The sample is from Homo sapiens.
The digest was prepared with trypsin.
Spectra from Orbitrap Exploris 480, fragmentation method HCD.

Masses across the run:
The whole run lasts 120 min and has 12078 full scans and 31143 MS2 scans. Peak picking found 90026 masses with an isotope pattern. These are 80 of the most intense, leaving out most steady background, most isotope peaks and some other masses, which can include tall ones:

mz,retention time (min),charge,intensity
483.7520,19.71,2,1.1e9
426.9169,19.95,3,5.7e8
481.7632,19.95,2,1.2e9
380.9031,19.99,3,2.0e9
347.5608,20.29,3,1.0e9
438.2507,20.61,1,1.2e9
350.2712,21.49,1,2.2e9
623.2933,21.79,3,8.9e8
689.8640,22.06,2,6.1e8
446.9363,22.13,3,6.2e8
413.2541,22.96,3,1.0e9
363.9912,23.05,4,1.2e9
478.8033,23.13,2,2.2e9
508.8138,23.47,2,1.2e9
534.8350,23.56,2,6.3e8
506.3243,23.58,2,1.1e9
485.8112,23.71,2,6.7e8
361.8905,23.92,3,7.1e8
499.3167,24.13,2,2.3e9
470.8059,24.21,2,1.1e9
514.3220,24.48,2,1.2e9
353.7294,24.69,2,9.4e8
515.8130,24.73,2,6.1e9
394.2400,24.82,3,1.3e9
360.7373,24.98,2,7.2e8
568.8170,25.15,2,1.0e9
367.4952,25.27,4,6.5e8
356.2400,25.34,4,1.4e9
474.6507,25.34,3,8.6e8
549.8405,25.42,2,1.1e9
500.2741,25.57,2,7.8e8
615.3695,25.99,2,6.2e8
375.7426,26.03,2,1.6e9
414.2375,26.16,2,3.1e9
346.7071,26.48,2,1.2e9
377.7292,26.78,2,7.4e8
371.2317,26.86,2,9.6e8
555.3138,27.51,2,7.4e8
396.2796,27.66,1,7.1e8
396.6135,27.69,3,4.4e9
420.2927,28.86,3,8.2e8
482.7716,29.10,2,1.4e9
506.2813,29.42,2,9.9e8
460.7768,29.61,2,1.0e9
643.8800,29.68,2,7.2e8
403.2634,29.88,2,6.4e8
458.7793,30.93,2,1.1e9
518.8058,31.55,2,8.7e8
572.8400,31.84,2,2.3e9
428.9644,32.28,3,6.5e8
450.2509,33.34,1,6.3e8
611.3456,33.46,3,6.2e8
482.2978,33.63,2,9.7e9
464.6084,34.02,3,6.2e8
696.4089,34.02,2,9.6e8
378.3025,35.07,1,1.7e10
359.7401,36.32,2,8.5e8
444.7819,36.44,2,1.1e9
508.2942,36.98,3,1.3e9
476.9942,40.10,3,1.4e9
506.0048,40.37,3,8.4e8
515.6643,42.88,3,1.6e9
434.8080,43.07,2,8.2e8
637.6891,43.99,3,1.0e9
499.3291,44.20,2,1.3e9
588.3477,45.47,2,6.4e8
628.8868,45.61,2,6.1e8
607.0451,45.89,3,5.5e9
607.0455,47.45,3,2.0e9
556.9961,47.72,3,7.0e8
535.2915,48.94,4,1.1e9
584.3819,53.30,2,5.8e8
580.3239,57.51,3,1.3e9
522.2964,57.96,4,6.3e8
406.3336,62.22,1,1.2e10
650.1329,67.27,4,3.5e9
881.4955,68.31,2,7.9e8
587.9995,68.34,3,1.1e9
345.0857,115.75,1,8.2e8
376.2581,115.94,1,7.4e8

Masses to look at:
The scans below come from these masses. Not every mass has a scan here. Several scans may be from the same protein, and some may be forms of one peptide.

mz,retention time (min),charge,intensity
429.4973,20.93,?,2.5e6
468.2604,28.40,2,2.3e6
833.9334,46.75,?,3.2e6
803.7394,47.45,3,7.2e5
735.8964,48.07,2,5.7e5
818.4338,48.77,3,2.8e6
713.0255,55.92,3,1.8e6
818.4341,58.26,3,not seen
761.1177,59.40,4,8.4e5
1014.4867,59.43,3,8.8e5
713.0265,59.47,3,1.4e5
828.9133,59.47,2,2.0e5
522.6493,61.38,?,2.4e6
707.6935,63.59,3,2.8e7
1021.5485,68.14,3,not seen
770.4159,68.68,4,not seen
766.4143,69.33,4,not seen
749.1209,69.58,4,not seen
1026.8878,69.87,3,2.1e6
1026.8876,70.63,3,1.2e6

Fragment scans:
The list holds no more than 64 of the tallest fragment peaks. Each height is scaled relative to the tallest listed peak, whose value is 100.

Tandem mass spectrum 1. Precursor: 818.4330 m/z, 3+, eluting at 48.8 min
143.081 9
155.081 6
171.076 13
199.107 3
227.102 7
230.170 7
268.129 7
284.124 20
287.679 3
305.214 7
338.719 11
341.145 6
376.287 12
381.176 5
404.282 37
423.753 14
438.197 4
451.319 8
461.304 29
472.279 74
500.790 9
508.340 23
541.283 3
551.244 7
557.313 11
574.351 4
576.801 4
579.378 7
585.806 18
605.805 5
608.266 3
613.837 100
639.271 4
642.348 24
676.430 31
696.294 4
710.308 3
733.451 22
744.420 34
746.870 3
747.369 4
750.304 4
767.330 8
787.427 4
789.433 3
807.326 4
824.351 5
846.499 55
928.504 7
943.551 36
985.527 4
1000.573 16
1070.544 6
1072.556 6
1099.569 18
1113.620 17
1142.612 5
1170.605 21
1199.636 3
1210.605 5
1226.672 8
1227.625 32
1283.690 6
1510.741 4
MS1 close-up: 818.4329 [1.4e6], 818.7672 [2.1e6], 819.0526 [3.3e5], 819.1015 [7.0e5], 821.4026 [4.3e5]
Identified fragments: {"451.319": "y1 +K(+304.21)", "508.340": "y2 +G", "579.378": "y3 +A", "676.430": "y4 +P", "338.719": "y4++", "733.451": "y5 +G", "846.499": "y6 +P(+15.99)", "423.753": "y6++", "943.551": "y7 +P", "472.279": "y7++", "1000.573": "y8 +G", "500.790": "y8++", "1113.620": "y9 +P(+15.99)", "557.313": "y9++", "1226.672": "y10 +P(+15.99)", "613.837": "y10++", "1283.690": "y11 +G", "642.348": "y11++", "404.282": "b1 +(+304.21)-V", "461.304": "b2 +G", "574.351": "b3 +P(+15.99)", "744.420": "b5 +P(+15.99)G", "928.504": "b7 +PS", "985.527": "b8 +G", "1099.569": "b9 +N", "1170.605": "b10 +A", "1227.625": "b11 +G", "1510.741": "b14 +P(+15.99)P(+15.99)G", "1210.605": "b11-NH3", "376.287": "a1", "1142.612": "a10", "1199.636": "a11", "143.081": "int GP(+15.99)-CO", "155.081": "int GP", "171.076": "int GP(+15.99)", "199.107": "int P(+15.99)P(+15.99)-CO", "227.102": "int P(+15.99)P(+15.99)", "268.129": "int P(+15.99)GP", "284.124": "int GP(+15.99)P(+15.99)", "341.145": "int GP(+15.99)P(+15.99)G", "381.176": "int P(+15.99)P(+15.99)GP", "438.197": "int P(+15.99)GPP(+15.99)G", "551.244": "int P(+15.99)P(+15.99)GPP(+15.99)G", "305.214": "whole tag"}
Assignment: (+304.21)-VGP(+15.99)P(+15.99)GPSGNAGP(+15.99)P(+15.99)GPP(+15.99)GPAGK(+304.21)
ID confidence: 75%
Other contenders: none found

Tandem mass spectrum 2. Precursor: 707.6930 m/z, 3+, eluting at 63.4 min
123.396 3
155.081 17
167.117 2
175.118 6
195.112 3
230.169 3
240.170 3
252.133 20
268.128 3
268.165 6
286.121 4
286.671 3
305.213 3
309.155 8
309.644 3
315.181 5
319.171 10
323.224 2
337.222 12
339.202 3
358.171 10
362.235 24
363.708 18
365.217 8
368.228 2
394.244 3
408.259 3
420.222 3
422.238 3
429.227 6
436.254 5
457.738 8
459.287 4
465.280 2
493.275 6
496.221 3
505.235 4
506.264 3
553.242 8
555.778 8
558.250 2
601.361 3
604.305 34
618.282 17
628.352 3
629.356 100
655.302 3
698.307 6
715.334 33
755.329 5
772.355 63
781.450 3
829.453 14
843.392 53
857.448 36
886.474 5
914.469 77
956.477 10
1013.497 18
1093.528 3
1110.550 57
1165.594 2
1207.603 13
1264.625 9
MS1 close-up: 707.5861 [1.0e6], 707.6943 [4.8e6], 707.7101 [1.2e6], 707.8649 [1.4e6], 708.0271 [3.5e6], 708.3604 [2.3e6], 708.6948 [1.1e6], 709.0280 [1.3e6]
Identified fragments: {"175.118": "y1 +R", "319.171": "y3 +SG", "505.235": "y5 +GE", "618.282": "y6 +P(+15.99)", "309.644": "y6++", "715.334": "y7 +P", "358.171": "y7++", "772.355": "y8 +G", "843.392": "y9 +A", "956.477": "y10 +L", "1013.497": "y11 +G", "1110.550": "y12 +P", "555.778": "y12++", "1207.603": "y13 +P", "604.305": "y13++", "1264.625": "y14 +G", "362.235": "b1 +(+304.21)-G", "459.287": "b2 +P", "629.356": "b4 +P(+15.99)G", "857.448": "b6 +PM", "914.469": "b7 +G", "1165.594": "b10 +PPG", "698.307": "y7-NH3", "755.329": "y8-NH3", "1093.528": "y12-NH3", "601.361": "a4", "829.453": "a6", "886.474": "a7", "155.081": "int GP", "167.117": "int PP-CO", "195.112": "int PP", "252.133": "int GPP", "268.128": "int PP(+15.99)G", "268.165": "int PGL", "286.121": "int GPM", "309.155": "int GPPG", "339.202": "int PGLA", "365.217": "int PPGL", "436.254": "int PPGLA", "493.275": "int PPGLAG", "496.221": "int PP(+15.99)GPM", "553.242": "int PP(+15.99)GPMG", "305.213": "whole tag"}
Assignment: (+304.21)-GPP(+15.99)GPMGPPGLAGPP(+15.99)GESGR
ID confidence: 75%
Other contenders: none found

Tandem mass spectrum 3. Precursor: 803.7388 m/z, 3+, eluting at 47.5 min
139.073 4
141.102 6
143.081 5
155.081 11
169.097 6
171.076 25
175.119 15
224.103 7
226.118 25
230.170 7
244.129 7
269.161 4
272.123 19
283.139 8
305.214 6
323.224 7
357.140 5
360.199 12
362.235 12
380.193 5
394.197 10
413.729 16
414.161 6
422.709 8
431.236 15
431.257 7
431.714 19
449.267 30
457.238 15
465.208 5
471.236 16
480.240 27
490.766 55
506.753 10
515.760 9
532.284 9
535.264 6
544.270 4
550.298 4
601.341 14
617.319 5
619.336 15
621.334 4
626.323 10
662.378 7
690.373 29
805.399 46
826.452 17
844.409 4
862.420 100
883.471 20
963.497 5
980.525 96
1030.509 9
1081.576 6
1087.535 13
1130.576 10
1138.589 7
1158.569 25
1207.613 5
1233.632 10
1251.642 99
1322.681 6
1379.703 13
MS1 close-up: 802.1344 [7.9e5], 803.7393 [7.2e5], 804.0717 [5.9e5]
Identified fragments: {"175.119": "y1 +R", "360.199": "y3 +GQ", "431.236": "y4 +A", "601.341": "y6 +GI", "826.452": "y8 +PQ", "413.729": "y8++", "883.471": "y9 +G", "980.525": "y10 +P", "490.766": "y10++", "1081.576": "y11 +T", "1138.589": "y12 +G", "1251.642": "y13 +P(+15.99)", "626.323": "y13++", "1322.681": "y14 +A", "1379.703": "y15 +G", "362.235": "b1 +(+304.21)-G", "449.267": "b2 +S", "619.336": "b4 +P(+15.99)G", "690.373": "b5 +A", "805.399": "b6 +D", "862.420": "b7 +G", "1030.509": "b9 +PA", "1087.535": "b10 +G", "1158.569": "b11 +A", "963.497": "y10-NH3", "532.284": "y11-H2O++", "1233.632": "y13-H2O", "617.319": "y13-H2O++", "431.257": "b2-H2O", "844.409": "b7-H2O", "662.378": "a5", "1130.576": "a11", "141.102": "int PA-CO", "143.081": "int P(+15.99)G-CO", "155.081": "int GP", "169.097": "int PA", "171.076": "int P(+15.99)G", "226.118": "int PQ", "272.123": "int P(+15.99)GT", "283.139": "int GPQ", "357.140": "int P(+15.99)GAD", "380.193": "int PGPQ", "414.161": "int P(+15.99)GADG", "550.298": "int PGPQGI", "305.214": "whole tag"}
Assignment: (+304.21)-GSP(+15.99)GADGPAGAP(+15.99)GTPGPQGIAGQR
ID confidence: 75%
Other contenders: none found

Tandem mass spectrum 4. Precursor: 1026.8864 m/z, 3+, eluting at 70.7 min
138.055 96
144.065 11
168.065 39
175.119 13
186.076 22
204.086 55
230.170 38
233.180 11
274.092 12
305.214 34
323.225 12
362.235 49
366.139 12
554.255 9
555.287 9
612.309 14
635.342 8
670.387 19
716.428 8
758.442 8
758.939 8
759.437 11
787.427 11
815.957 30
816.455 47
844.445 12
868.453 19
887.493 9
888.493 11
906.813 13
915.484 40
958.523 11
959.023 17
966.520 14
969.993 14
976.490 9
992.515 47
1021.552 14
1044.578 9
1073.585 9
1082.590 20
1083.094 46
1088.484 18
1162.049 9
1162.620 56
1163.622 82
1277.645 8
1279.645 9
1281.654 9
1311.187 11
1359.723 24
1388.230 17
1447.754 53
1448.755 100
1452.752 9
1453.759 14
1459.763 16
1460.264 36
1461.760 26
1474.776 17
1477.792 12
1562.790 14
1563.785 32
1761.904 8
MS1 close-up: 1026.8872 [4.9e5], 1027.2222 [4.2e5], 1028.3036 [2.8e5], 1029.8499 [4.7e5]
Identified fragments: {"175.119": "y1 +R", "555.287": "y5", "612.309": "y6 +G", "992.515": "y10", "1162.620": "y12 +GL", "1082.590": "y19++", "362.235": "b1 +(+304.21)-G", "787.427": "b6", "844.445": "b7 +G", "915.484": "b8 +A", "759.437": "b11++ +P(+15.99)GK(+304.21)", "959.023": "b15++", "1073.585": "y19-H2O++", "816.455": "a7", "887.493": "a8", "305.214": "whole tag", "1083.094": "y19++ isotope"}
Assignment: (+304.21)-GPP(+15.99)GSAGAP(+15.99)GK(+304.21)DGLNGLP(+15.99)GPIGP(+15.99)P(+15.99)GPR
ID confidence: 15%
Other contenders: (+304.21)-GPP(+15.99)GSAGAP(+15.99)GK(+304.21)DGLNGLP(+15.99)GPIGPP(+15.99)GP(+15.99)R (prob. 15%)

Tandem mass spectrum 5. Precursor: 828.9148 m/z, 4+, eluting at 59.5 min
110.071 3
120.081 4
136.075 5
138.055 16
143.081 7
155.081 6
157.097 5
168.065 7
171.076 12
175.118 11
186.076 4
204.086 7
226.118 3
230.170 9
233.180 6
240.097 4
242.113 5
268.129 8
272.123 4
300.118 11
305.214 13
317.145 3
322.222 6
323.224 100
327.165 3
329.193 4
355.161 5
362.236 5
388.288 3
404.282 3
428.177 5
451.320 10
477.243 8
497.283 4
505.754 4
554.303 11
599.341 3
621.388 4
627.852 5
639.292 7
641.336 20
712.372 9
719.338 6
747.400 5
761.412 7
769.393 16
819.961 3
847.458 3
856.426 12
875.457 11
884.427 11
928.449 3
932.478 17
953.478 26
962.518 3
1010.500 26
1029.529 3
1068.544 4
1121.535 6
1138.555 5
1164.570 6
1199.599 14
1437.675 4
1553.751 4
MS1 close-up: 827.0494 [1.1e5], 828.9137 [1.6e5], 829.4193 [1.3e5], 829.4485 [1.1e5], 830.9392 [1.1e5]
Identified fragments: {"175.118": "y1 +R", "329.193": "y3 +GP", "497.283": "y5 +PA", "554.303": "y6 +G", "641.336": "y7 +S", "712.372": "y8 +A", "769.393": "y9 +G", "856.426": "y10 +S", "953.478": "y11 +P", "477.243": "y11++", "1010.500": "y12 +G", "505.754": "y12++", "1138.555": "y13 +Q", "362.236": "b1 +(+304.21)-G", "1121.535": "y13-NH3", "226.118": "int GPA", "242.113": "int PGS", "110.071": "imm(H)", "120.081": "imm(F)", "305.214": "whole tag"}
Assignment: (+304.21)-GHRGFSGLQ(+0.98)GPPGPPGSPGEQGPSGASGPAGPR
ID confidence: 70%
Other contenders: (+304.21)-GHRGFSGLQGPPGPPGSPGEQGPSGASGPAGPR picked at isotope +1 (prob. 10%); (+304.21)-GHRGFSGLQGPPGPPGSPGEQ(+0.98)GPSGASGPAGPR (prob. 10%)

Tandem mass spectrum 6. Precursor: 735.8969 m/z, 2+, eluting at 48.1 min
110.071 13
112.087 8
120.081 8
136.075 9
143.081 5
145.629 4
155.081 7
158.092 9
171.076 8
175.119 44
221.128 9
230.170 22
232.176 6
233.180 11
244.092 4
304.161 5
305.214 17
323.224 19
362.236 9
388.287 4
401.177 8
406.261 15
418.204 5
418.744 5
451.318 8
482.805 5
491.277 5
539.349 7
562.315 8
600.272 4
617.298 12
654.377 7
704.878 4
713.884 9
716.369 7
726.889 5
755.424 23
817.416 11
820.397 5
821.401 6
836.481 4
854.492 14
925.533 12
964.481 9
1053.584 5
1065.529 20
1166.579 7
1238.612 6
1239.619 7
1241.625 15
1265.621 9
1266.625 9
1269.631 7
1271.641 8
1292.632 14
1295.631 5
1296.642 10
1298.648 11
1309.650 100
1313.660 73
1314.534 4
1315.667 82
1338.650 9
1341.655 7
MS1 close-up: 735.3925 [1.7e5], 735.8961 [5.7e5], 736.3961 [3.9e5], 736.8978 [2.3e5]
Identified fragments: {"175.119": "y1 +R", "304.161": "y2 +E", "418.204": "y3 +N", "617.298": "y5 +AQ", "716.369": "y6 +V", "817.416": "y7 +T", "964.481": "y8 +F", "1065.529": "y9 +T", "406.261": "b1 +(+304.21)-T", "654.377": "b3 +TF", "755.424": "b4 +T", "854.492": "b5 +V", "925.533": "b6 +A", "1053.584": "b7 +Q", "158.092": "y1-NH3", "401.177": "y3-NH3", "600.272": "y5-NH3", "836.481": "b5-H2O", "726.889": "prec-H2O++", "112.087": "imm(R-NH3)", "120.081": "imm(F)", "305.214": "whole tag"}
Assignment: (+304.21)-TTFTVAQNER
ID confidence: 99%
Other contenders: none found

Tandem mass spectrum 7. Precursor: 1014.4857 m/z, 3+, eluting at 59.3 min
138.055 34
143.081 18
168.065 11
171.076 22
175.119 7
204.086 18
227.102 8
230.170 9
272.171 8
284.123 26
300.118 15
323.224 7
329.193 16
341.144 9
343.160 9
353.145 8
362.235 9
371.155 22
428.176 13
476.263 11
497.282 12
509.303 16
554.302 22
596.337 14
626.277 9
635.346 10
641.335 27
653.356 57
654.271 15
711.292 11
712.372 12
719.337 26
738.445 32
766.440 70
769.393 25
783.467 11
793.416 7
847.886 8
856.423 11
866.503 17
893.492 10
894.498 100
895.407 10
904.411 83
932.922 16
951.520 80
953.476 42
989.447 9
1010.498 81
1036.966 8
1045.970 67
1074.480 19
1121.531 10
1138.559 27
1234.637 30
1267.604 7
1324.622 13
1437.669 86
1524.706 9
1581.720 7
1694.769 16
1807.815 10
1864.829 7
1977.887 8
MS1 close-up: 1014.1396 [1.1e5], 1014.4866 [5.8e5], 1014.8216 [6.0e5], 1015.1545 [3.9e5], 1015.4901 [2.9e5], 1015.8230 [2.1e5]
Identified fragments: {"175.119": "y1 +R", "272.171": "y2 +P", "329.193": "y3 +G", "497.282": "y5 +PA", "554.302": "y6 +G", "641.335": "y7 +S", "712.372": "y8 +A", "769.393": "y9 +G", "856.423": "y10 +S", "953.476": "y11 +P", "1010.498": "y12 +G", "1138.559": "y13 +Q", "1267.604": "y14 +E", "1324.622": "y15 +G", "1437.669": "y16 +P(+15.99)", "719.337": "y16++", "1524.706": "y17 +S", "1581.720": "y18 +G", "1694.769": "y19 +P(+15.99)", "847.886": "y19++", "1807.815": "y20 +P(+15.99)", "904.411": "y20++", "1864.829": "y21 +G", "932.922": "y21++", "1977.887": "y22 +P(+15.99)", "989.447": "y22++", "1045.970": "y23++ +P(+15.99)", "1074.480": "y24++ +G", "362.235": "b1 +(+304.21)-G", "509.303": "b2 +F", "596.337": "b3 +S", "653.356": "b4 +G", "766.440": "b5 +L", "894.498": "b6 +Q", "951.520": "b7 +G", "1234.637": "b10 +P(+15.99)P(+15.99)G", "1121.531": "y13-NH3", "895.407": "y20-H2O++", "1036.966": "y23-H2O++", "635.346": "b4-H2O", "738.445": "a5", "866.503": "a6", "143.081": "int GP(+15.99)-CO", "171.076": "int GP(+15.99)", "227.102": "int P(+15.99)P(+15.99)", "284.123": "int GP(+15.99)P(+15.99)", "300.118": "int P(+15.99)GE", "341.144": "int GP(+15.99)P(+15.99)G", "371.155": "int P(+15.99)P(+15.99)GS", "428.176": "int P(+15.99)GEQ"}
Assignment: (+304.21)-GFSGLQGP(+15.99)P(+15.99)GP(+15.99)P(+15.99)GSP(+15.99)GEQGPSGASGPAGPR
ID confidence: 90%
Other contenders: none found

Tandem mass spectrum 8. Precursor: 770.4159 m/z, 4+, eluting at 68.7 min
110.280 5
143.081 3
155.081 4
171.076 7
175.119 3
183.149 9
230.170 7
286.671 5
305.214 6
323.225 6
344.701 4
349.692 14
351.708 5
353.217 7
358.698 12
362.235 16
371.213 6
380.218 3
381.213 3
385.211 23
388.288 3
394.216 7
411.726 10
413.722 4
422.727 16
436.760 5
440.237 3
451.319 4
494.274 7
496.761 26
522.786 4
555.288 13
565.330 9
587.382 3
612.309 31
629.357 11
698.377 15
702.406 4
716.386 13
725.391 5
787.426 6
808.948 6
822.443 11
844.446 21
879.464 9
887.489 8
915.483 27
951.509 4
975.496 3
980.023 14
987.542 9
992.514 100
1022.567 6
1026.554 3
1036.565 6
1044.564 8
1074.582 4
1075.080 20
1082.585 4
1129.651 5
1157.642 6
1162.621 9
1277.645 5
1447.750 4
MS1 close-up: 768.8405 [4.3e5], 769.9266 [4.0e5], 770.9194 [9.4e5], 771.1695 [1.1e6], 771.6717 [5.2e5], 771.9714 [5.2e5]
Identified fragments: {"175.119": "y1 +R", "555.288": "y5", "612.309": "y6 +G", "725.391": "y7 +I", "822.443": "y8 +P", "411.726": "y8++", "879.464": "y9 +G", "440.237": "y9++", "992.514": "y10 +P(+15.99)", "496.761": "y10++", "1162.621": "y12 +GL", "1082.585": "y19++", "362.235": "b1 +(+304.21)-G", "629.357": "b4 +PP(+15.99)G", "716.386": "b5 +S", "787.426": "b6 +A", "844.446": "b7 +G", "915.483": "b8 +A", "975.496": "y10-NH3", "698.377": "b5-H2O", "887.489": "a8", "143.081": "int P(+15.99)G-CO", "155.081": "int GP", "171.076": "int P(+15.99)G", "381.213": "int LP(+15.99)GP", "305.214": "whole tag"}
Assignment: (+304.21)-GPP(+15.99)GSAGAP(+15.99)GK(+304.21)DGLNGLP(+15.99)GPIGP(+15.99)P(+15.99)GPR
ID confidence: 35%
Other contenders: (+304.21)-GPP(+15.99)GSAGAP(+15.99)GK(+304.21)DGLNGLP(+15.99)GPIGPP(+15.99)GP(+15.99)R (prob. 35%)

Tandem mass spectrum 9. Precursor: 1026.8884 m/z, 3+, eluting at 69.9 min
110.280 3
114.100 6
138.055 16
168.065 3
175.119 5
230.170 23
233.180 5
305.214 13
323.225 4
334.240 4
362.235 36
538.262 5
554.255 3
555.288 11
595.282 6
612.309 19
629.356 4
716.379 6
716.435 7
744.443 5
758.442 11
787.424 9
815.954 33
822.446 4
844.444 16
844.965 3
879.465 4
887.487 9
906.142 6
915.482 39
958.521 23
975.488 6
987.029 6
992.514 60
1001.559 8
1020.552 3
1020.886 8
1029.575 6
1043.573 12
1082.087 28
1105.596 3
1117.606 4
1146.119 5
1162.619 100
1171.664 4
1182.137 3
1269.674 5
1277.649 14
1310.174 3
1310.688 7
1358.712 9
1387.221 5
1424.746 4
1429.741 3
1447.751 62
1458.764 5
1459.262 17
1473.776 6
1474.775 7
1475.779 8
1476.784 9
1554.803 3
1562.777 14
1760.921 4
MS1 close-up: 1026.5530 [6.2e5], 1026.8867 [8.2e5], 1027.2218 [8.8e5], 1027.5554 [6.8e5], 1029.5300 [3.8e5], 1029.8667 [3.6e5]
Identified fragments: {"175.119": "y1 +R", "555.288": "y5", "612.309": "y6 +G", "822.446": "y8 +PI", "879.465": "y9 +G", "992.514": "y10 +P(+15.99)", "1105.596": "y11 +L", "1162.619": "y12 +G", "1182.137": "y22++", "1310.688": "y25++ +P(+15.99)GS", "362.235": "b1 +(+304.21)-G", "629.356": "b4 +PP(+15.99)G", "787.424": "b6 +SA", "844.444": "b7 +G", "915.482": "b8 +A", "538.262": "y5-NH3", "595.282": "y6-NH3", "975.488": "y10-NH3", "1429.741": "y15-NH3", "334.240": "a1", "887.487": "a8", "1020.886": "prec-H2O+++", "305.214": "whole tag"}
Assignment: (+304.21)-GPP(+15.99)GSAGAP(+15.99)GK(+304.21)DGLNGLP(+15.99)GPIGP(+15.99)P(+15.99)GPR
ID confidence: 35%
Other contenders: (+304.21)-GPP(+15.99)GSAGAP(+15.99)GK(+304.21)DGLNGLP(+15.99)GPIGPP(+15.99)GP(+15.99)R (prob. 35%)

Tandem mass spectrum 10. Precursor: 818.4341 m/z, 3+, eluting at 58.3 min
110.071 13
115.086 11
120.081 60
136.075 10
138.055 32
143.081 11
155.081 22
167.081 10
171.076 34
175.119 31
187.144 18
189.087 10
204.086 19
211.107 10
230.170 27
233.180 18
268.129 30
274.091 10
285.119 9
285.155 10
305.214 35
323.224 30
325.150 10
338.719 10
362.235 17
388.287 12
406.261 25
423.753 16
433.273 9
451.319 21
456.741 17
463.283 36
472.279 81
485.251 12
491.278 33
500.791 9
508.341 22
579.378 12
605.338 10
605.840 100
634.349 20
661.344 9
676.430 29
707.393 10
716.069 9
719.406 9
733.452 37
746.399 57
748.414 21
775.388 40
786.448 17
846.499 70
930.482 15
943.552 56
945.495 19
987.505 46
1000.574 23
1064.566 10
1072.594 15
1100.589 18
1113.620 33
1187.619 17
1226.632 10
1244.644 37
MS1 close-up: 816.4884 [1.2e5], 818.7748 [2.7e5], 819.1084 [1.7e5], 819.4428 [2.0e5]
Identified fragments: {"451.319": "y1 +K(+304.21)", "508.341": "y2 +G", "579.378": "y3 +A", "676.430": "y4 +P", "338.719": "y4++", "733.452": "y5 +G", "846.499": "y6 +P(+15.99)", "423.753": "y6++", "943.552": "y7 +P", "472.279": "y7++", "1000.574": "y8 +G", "500.791": "y8++", "1113.620": "y9 +P(+15.99)", "605.840": "y10++ +P", "634.349": "y11++ +G", "268.129": "int GPP(+15.99)", "325.150": "int GPP(+15.99)G", "305.214": "whole tag"}
Assignment: (+304.21)-VGP(+15.99)P(+15.99)GP(+15.99)SGNAGPP(+15.99)GPP(+15.99)GPAGK(+304.21)
ID confidence: 60%
Other contenders: none found

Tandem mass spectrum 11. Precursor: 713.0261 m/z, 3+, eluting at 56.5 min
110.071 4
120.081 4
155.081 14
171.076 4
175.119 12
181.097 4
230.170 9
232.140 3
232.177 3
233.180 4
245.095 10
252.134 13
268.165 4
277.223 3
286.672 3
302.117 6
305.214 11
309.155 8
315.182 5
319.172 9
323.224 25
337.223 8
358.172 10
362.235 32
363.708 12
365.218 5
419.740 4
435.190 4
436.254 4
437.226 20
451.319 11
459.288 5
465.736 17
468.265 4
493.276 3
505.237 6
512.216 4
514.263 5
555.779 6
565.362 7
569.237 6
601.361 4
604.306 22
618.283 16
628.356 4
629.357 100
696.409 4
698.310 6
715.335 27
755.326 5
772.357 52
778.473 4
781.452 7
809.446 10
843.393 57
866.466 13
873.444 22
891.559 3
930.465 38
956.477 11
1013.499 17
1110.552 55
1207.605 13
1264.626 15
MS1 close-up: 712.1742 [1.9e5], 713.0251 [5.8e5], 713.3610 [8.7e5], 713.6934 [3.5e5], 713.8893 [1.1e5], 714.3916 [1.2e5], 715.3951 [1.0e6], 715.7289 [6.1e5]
Identified fragments: {"175.119": "y1 +R", "232.140": "y2 +G", "319.172": "y3 +S", "505.237": "y5 +GE", "618.283": "y6 +P(+15.99)", "715.335": "y7 +P", "358.172": "y7++", "772.357": "y8 +G", "843.393": "y9 +A", "956.477": "y10 +L", "1013.499": "y11 +G", "1110.552": "y12 +P", "555.779": "y12++", "1207.605": "y13 +P", "604.306": "y13++", "1264.626": "y14 +G", "362.235": "b1 +(+304.21)-G", "459.288": "b2 +P", "629.357": "b4 +P(+15.99)G", "873.444": "b6 +PM(+15.99)", "930.465": "b7 +G", "698.310": "y7-NH3", "755.326": "y8-NH3", "809.446": "b6-CH4SO", "866.466": "b7-CH4SO", "601.361": "a4", "155.081": "int GP", "171.076": "int P(+15.99)G", "245.095": "int PM(+15.99)", "252.134": "int GPP", "268.165": "int PGL", "302.117": "int GPM(+15.99)", "309.155": "int GPPG", "365.218": "int PPGL", "436.254": "int PPGLA", "493.276": "int PPGLAG", "512.216": "int PP(+15.99)GPM(+15.99)", "569.237": "int PP(+15.99)GPM(+15.99)G", "305.214": "whole tag"}
Assignment: (+304.21)-GPP(+15.99)GPM(+15.99)GPPGLAGPP(+15.99)GESGR
ID confidence: 70%
Other contenders: (+304.21)-GPP(+15.99)GP(+15.99)MGPPGLAGPP(+15.99)GESGR (prob. 5%)

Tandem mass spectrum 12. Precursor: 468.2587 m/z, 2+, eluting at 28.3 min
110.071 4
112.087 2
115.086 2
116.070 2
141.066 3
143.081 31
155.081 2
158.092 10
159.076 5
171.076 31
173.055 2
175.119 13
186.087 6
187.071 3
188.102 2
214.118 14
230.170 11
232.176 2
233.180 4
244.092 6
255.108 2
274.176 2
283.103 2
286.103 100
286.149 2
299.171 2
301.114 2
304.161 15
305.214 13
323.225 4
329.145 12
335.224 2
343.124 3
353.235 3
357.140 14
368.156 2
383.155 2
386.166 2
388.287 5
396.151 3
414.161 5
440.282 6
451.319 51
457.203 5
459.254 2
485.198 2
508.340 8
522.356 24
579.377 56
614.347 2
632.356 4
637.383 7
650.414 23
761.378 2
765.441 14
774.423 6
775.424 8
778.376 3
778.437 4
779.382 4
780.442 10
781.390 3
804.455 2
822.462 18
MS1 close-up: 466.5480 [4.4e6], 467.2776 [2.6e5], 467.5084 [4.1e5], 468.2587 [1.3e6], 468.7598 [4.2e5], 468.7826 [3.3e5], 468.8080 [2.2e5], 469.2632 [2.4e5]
Identified fragments: {"451.319": "y1 +K(+304.21)", "522.356": "y2 +A", "579.377": "y3 +G", "173.055": "b2 +DG", "357.140": "b4 +SP", "414.161": "b5 +G", "485.198": "b6 +A", "396.151": "b5-H2O", "329.145": "a4", "386.166": "a5", "457.203": "a6", "459.254": "prec-H2O++", "305.214": "whole tag"}
Assignment: DGSPGAK(+304.21)
ID confidence: 85%
Other contenders: none found

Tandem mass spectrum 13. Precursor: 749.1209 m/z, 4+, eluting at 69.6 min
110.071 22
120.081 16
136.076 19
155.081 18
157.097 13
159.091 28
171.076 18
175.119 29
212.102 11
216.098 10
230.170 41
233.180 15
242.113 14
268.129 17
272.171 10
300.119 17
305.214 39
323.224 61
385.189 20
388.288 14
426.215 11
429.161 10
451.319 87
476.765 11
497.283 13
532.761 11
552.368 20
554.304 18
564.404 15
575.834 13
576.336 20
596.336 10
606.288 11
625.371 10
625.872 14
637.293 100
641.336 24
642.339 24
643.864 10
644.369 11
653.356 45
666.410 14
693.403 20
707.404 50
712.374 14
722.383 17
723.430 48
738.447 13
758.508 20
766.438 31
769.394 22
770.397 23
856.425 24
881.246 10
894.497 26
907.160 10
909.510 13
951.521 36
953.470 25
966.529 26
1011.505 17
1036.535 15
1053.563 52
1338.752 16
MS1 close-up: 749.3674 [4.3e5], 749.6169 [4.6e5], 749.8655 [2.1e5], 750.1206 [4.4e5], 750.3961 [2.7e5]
Identified fragments: {"175.119": "y1 +R", "272.171": "y2 +P", "497.283": "y5 +PAG", "554.304": "y6 +G", "641.336": "y7 +S", "712.374": "y8 +A", "769.394": "y9 +G", "856.425": "y10 +S", "953.470": "y11 +P", "596.336": "b3 +(+304.21)-GFS", "653.356": "b4 +G", "766.438": "b5 +L", "894.497": "b6 +Q", "951.521": "b7 +G", "738.447": "a5", "216.098": "int SGA", "242.113": "int PGS", "268.129": "int GPP(+15.99)", "300.119": "int P(+15.99)GE", "120.081": "imm(F)", "305.214": "whole tag"}
Assignment: (+304.21)-GFSGLQGPP(+15.99)GPPGSP(+15.99)GEQGPSGASGPAGPR
ID confidence: 10%
Other contenders: (+304.21)-GFSGLQGPPGPP(+15.99)GSP(+15.99)GEQGPSGASGPAGPR (prob. 10%); (+304.21)-GFSGLQGPP(+15.99)GPP(+15.99)GSPGEQGPSGASGPAGPR (prob. 10%)

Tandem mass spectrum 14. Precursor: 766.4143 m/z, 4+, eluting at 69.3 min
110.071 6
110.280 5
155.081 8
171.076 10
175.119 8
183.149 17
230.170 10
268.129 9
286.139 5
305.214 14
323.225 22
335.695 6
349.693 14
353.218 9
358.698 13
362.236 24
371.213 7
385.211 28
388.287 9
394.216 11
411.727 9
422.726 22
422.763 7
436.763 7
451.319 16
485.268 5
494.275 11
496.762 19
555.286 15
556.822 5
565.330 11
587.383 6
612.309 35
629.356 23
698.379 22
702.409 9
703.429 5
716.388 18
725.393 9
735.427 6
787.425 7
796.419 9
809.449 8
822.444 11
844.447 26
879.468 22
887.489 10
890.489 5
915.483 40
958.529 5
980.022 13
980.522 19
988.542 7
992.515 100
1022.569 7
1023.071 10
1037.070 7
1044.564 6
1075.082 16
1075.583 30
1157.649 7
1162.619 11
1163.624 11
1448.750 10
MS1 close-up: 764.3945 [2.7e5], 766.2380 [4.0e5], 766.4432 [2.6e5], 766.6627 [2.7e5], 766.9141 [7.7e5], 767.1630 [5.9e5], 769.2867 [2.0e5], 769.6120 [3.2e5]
Identified fragments: {"175.119": "y1 +R", "555.286": "y5", "612.309": "y6 +G", "725.393": "y7 +I", "822.444": "y8 +P", "411.727": "y8++", "879.468": "y9 +G", "992.515": "y10 +P(+15.99)", "496.762": "y10++", "1162.619": "y12 +GL", "362.236": "b1 +(+304.21)-G", "629.356": "b4 +PP(+15.99)G", "716.388": "b5 +S", "787.425": "b6 +A", "844.447": "b7 +G", "915.483": "b8 +A", "988.542": "y17-H2O++", "698.379": "b5-H2O", "887.489": "a8", "155.081": "int PG", "171.076": "int P(+15.99)G", "268.129": "int PP(+15.99)G", "286.139": "int DGL", "587.383": "int PGK(+304.21)", "702.409": "int PGK(+304.21)D", "305.214": "whole tag", "1163.624": "y12 isotope"}
Assignment: (+304.21)-GPP(+15.99)GSAGAPGK(+304.21)DGLNGLP(+15.99)GPIGP(+15.99)P(+15.99)GPR
ID confidence: 35%
Other contenders: (+304.21)-GPP(+15.99)GSAGAPGK(+304.21)DGLNGLP(+15.99)GPIGPP(+15.99)GP(+15.99)R (prob. 35%)

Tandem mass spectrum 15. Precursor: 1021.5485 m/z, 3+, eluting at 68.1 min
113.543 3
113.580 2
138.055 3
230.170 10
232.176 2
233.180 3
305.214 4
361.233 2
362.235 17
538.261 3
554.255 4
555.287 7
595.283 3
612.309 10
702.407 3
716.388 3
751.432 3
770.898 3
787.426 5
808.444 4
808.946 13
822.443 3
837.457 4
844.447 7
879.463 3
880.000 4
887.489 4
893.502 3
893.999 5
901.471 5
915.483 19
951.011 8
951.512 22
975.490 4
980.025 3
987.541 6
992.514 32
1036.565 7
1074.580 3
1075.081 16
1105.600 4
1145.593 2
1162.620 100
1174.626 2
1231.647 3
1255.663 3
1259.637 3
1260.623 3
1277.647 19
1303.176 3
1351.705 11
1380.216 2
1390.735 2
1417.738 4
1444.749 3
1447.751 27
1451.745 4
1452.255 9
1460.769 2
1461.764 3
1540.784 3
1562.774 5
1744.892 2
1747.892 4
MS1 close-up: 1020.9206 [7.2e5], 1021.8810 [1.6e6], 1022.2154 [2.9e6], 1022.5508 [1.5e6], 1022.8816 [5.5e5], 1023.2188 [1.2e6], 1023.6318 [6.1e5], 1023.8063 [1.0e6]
Identified fragments: {"555.287": "y5", "612.309": "y6 +G", "822.443": "y8 +PI", "879.463": "y9 +G", "992.514": "y10 +P(+15.99)", "1105.600": "y11 +L", "1162.620": "y12 +G", "1074.580": "y19++", "362.235": "b1 +(+304.21)-G", "716.388": "b5", "787.426": "b6 +A", "844.447": "b7 +G", "915.483": "b8 +A", "751.432": "b11++ +PGK(+304.21)", "808.946": "b12++ +D", "837.457": "b13++ +G", "893.999": "b14++ +L", "538.261": "y5-NH3", "595.283": "y6-NH3", "975.490": "y10-NH3", "1145.593": "y12-NH3", "1259.637": "y13-NH3", "887.489": "a8", "702.407": "int PGK(+304.21)D", "305.214": "whole tag"}
Assignment: (+304.21)-GPP(+15.99)GSAGAPGK(+304.21)DGLNGLP(+15.99)GPIGP(+15.99)P(+15.99)GPR
ID confidence: 35%
Other contenders: (+304.21)-GPP(+15.99)GSAGAPGK(+304.21)DGLNGLP(+15.99)GPIGPP(+15.99)GP(+15.99)R (prob. 35%)

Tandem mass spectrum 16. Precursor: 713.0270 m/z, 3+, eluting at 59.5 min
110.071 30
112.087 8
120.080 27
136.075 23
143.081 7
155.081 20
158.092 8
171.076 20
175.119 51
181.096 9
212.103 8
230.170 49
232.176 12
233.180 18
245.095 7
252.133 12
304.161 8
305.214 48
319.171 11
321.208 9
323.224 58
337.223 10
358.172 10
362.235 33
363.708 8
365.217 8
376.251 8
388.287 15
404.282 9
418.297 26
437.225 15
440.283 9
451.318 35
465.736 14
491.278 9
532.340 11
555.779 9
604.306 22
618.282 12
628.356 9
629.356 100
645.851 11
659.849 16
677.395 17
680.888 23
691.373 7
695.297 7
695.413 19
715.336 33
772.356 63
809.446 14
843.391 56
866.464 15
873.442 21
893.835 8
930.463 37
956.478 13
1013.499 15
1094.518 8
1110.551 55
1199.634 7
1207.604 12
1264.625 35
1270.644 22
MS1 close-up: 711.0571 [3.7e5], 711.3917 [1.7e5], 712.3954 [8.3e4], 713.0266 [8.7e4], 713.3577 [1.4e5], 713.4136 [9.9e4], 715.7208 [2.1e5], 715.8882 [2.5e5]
Identified fragments: {"175.119": "y1 +R", "319.171": "y3 +SG", "618.282": "y6 +P(+15.99)GE", "715.336": "y7 +P", "358.172": "y7++", "772.356": "y8 +G", "843.391": "y9 +A", "956.478": "y10 +L", "1013.499": "y11 +G", "1110.551": "y12 +P", "555.779": "y12++", "1207.604": "y13 +P", "604.306": "y13++", "1264.625": "y14 +G", "362.235": "b1 +(+304.21)-G", "629.356": "b4 +PP(+15.99)G", "873.442": "b6 +PM(+15.99)", "930.463": "b7 +G", "158.092": "y1-NH3", "809.446": "b6-CH4SO", "866.464": "b7-CH4SO", "143.081": "int P(+15.99)G-CO", "155.081": "int GP", "171.076": "int P(+15.99)G", "245.095": "int PM(+15.99)", "252.133": "int GPP", "365.217": "int PPGL", "112.087": "imm(R-NH3)", "305.214": "whole tag"}
Assignment: (+304.21)-GPP(+15.99)GPM(+15.99)GPPGLAGPP(+15.99)GESGR
ID confidence: 65%
Other contenders: (+304.21)-GPP(+15.99)GP(+15.99)MGPPGLAGPP(+15.99)GESGR (prob. 5%)

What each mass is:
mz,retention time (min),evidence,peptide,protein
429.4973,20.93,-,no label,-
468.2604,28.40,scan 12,DGSPGAK(+304.21),COL1A1
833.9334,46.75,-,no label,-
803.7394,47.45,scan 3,(+304.21)-GSP(+15.99)GADGPAGAP(+15.99)GTPGPQGIAGQR (uncertain),"COL1A1, if the peptide is right"
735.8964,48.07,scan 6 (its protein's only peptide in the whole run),(+304.21)-TTFTVAQNER,SULT1A1 (or a close relative) (rests on one peptide)
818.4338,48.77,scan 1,(+304.21)-VGP(+15.99)P(+15.99)GPSGNAGP(+15.99)P(+15.99)GPP(+15.99)GPAGK(+304.21) (uncertain),"COL1A1, if the peptide is right"
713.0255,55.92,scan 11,(+304.21)-GPP(+15.99)GPM(+15.99)GPPGLAGPP(+15.99)GESGR (uncertain),"COL1A1, if the peptide is right"
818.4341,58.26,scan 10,(+304.21)-VGP(+15.99)P(+15.99)GP(+15.99)SGNAGPP(+15.99)GPP(+15.99)GPAGK(+304.21) (uncertain),"COL1A1, if the peptide is right"
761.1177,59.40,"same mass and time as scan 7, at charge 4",(+304.21)-GFSGLQGP(+15.99)P(+15.99)GP(+15.99)P(+15.99)GSP(+15.99)GEQGPSGASGPAGPR,COL1A1
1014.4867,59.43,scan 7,(+304.21)-GFSGLQGP(+15.99)P(+15.99)GP(+15.99)P(+15.99)GSP(+15.99)GEQGPSGASGPAGPR,COL1A1
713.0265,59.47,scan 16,(+304.21)-GPP(+15.99)GPM(+15.99)GPPGLAGPP(+15.99)GESGR (uncertain),"COL1A1, if the peptide is right"
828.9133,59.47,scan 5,(+304.21)-GHRGFSGLQ(+0.98)GPPGPPGSPGEQGPSGASGPAGPR (uncertain),COL1A1
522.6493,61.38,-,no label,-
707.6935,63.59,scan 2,(+304.21)-GPP(+15.99)GPMGPPGLAGPP(+15.99)GESGR (uncertain),"COL1A1, if the peptide is right"
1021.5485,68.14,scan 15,(+304.21)-GPP(+15.99)GSAGAPGK(+304.21)DGLNGLP(+15.99)GPIGP(+15.99)P(+15.99)GPR (only a guess),"COL1A1, if the peptide is right"
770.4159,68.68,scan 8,(+304.21)-GPP(+15.99)GSAGAP(+15.99)GK(+304.21)DGLNGLP(+15.99)GPIGP(+15.99)P(+15.99)GPR (only a guess),"COL1A1, if the peptide is right"
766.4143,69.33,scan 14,(+304.21)-GPP(+15.99)GSAGAPGK(+304.21)DGLNGLP(+15.99)GPIGP(+15.99)P(+15.99)GPR (only a guess),"COL1A1, if the peptide is right"
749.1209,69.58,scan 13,(+304.21)-GFSGLQGPP(+15.99)GPPGSP(+15.99)GEQGPSGASGPAGPR (only a guess),"COL1A1, if the peptide is right"
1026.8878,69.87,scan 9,(+304.21)-GPP(+15.99)GSAGAP(+15.99)GK(+304.21)DGLNGLP(+15.99)GPIGP(+15.99)P(+15.99)GPR (only a guess),"COL1A1, if the peptide is right"
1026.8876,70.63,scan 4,(+304.21)-GPP(+15.99)GSAGAP(+15.99)GK(+304.21)DGLNGLP(+15.99)GPIGP(+15.99)P(+15.99)GPR (only a guess),"COL1A1, if the peptide is right"

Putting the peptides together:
- Scans 5, 7 and 12: 3 peptides of Collagen alpha-1(I) chain (COL1A1, P02452). These scans cover residues 1027-1033 and 1109-1141 of its 1464 residues. Scans 1, 2, 3, 4, 8, 9, 10, 11, 13, 14, 15 and 16 may belong here too.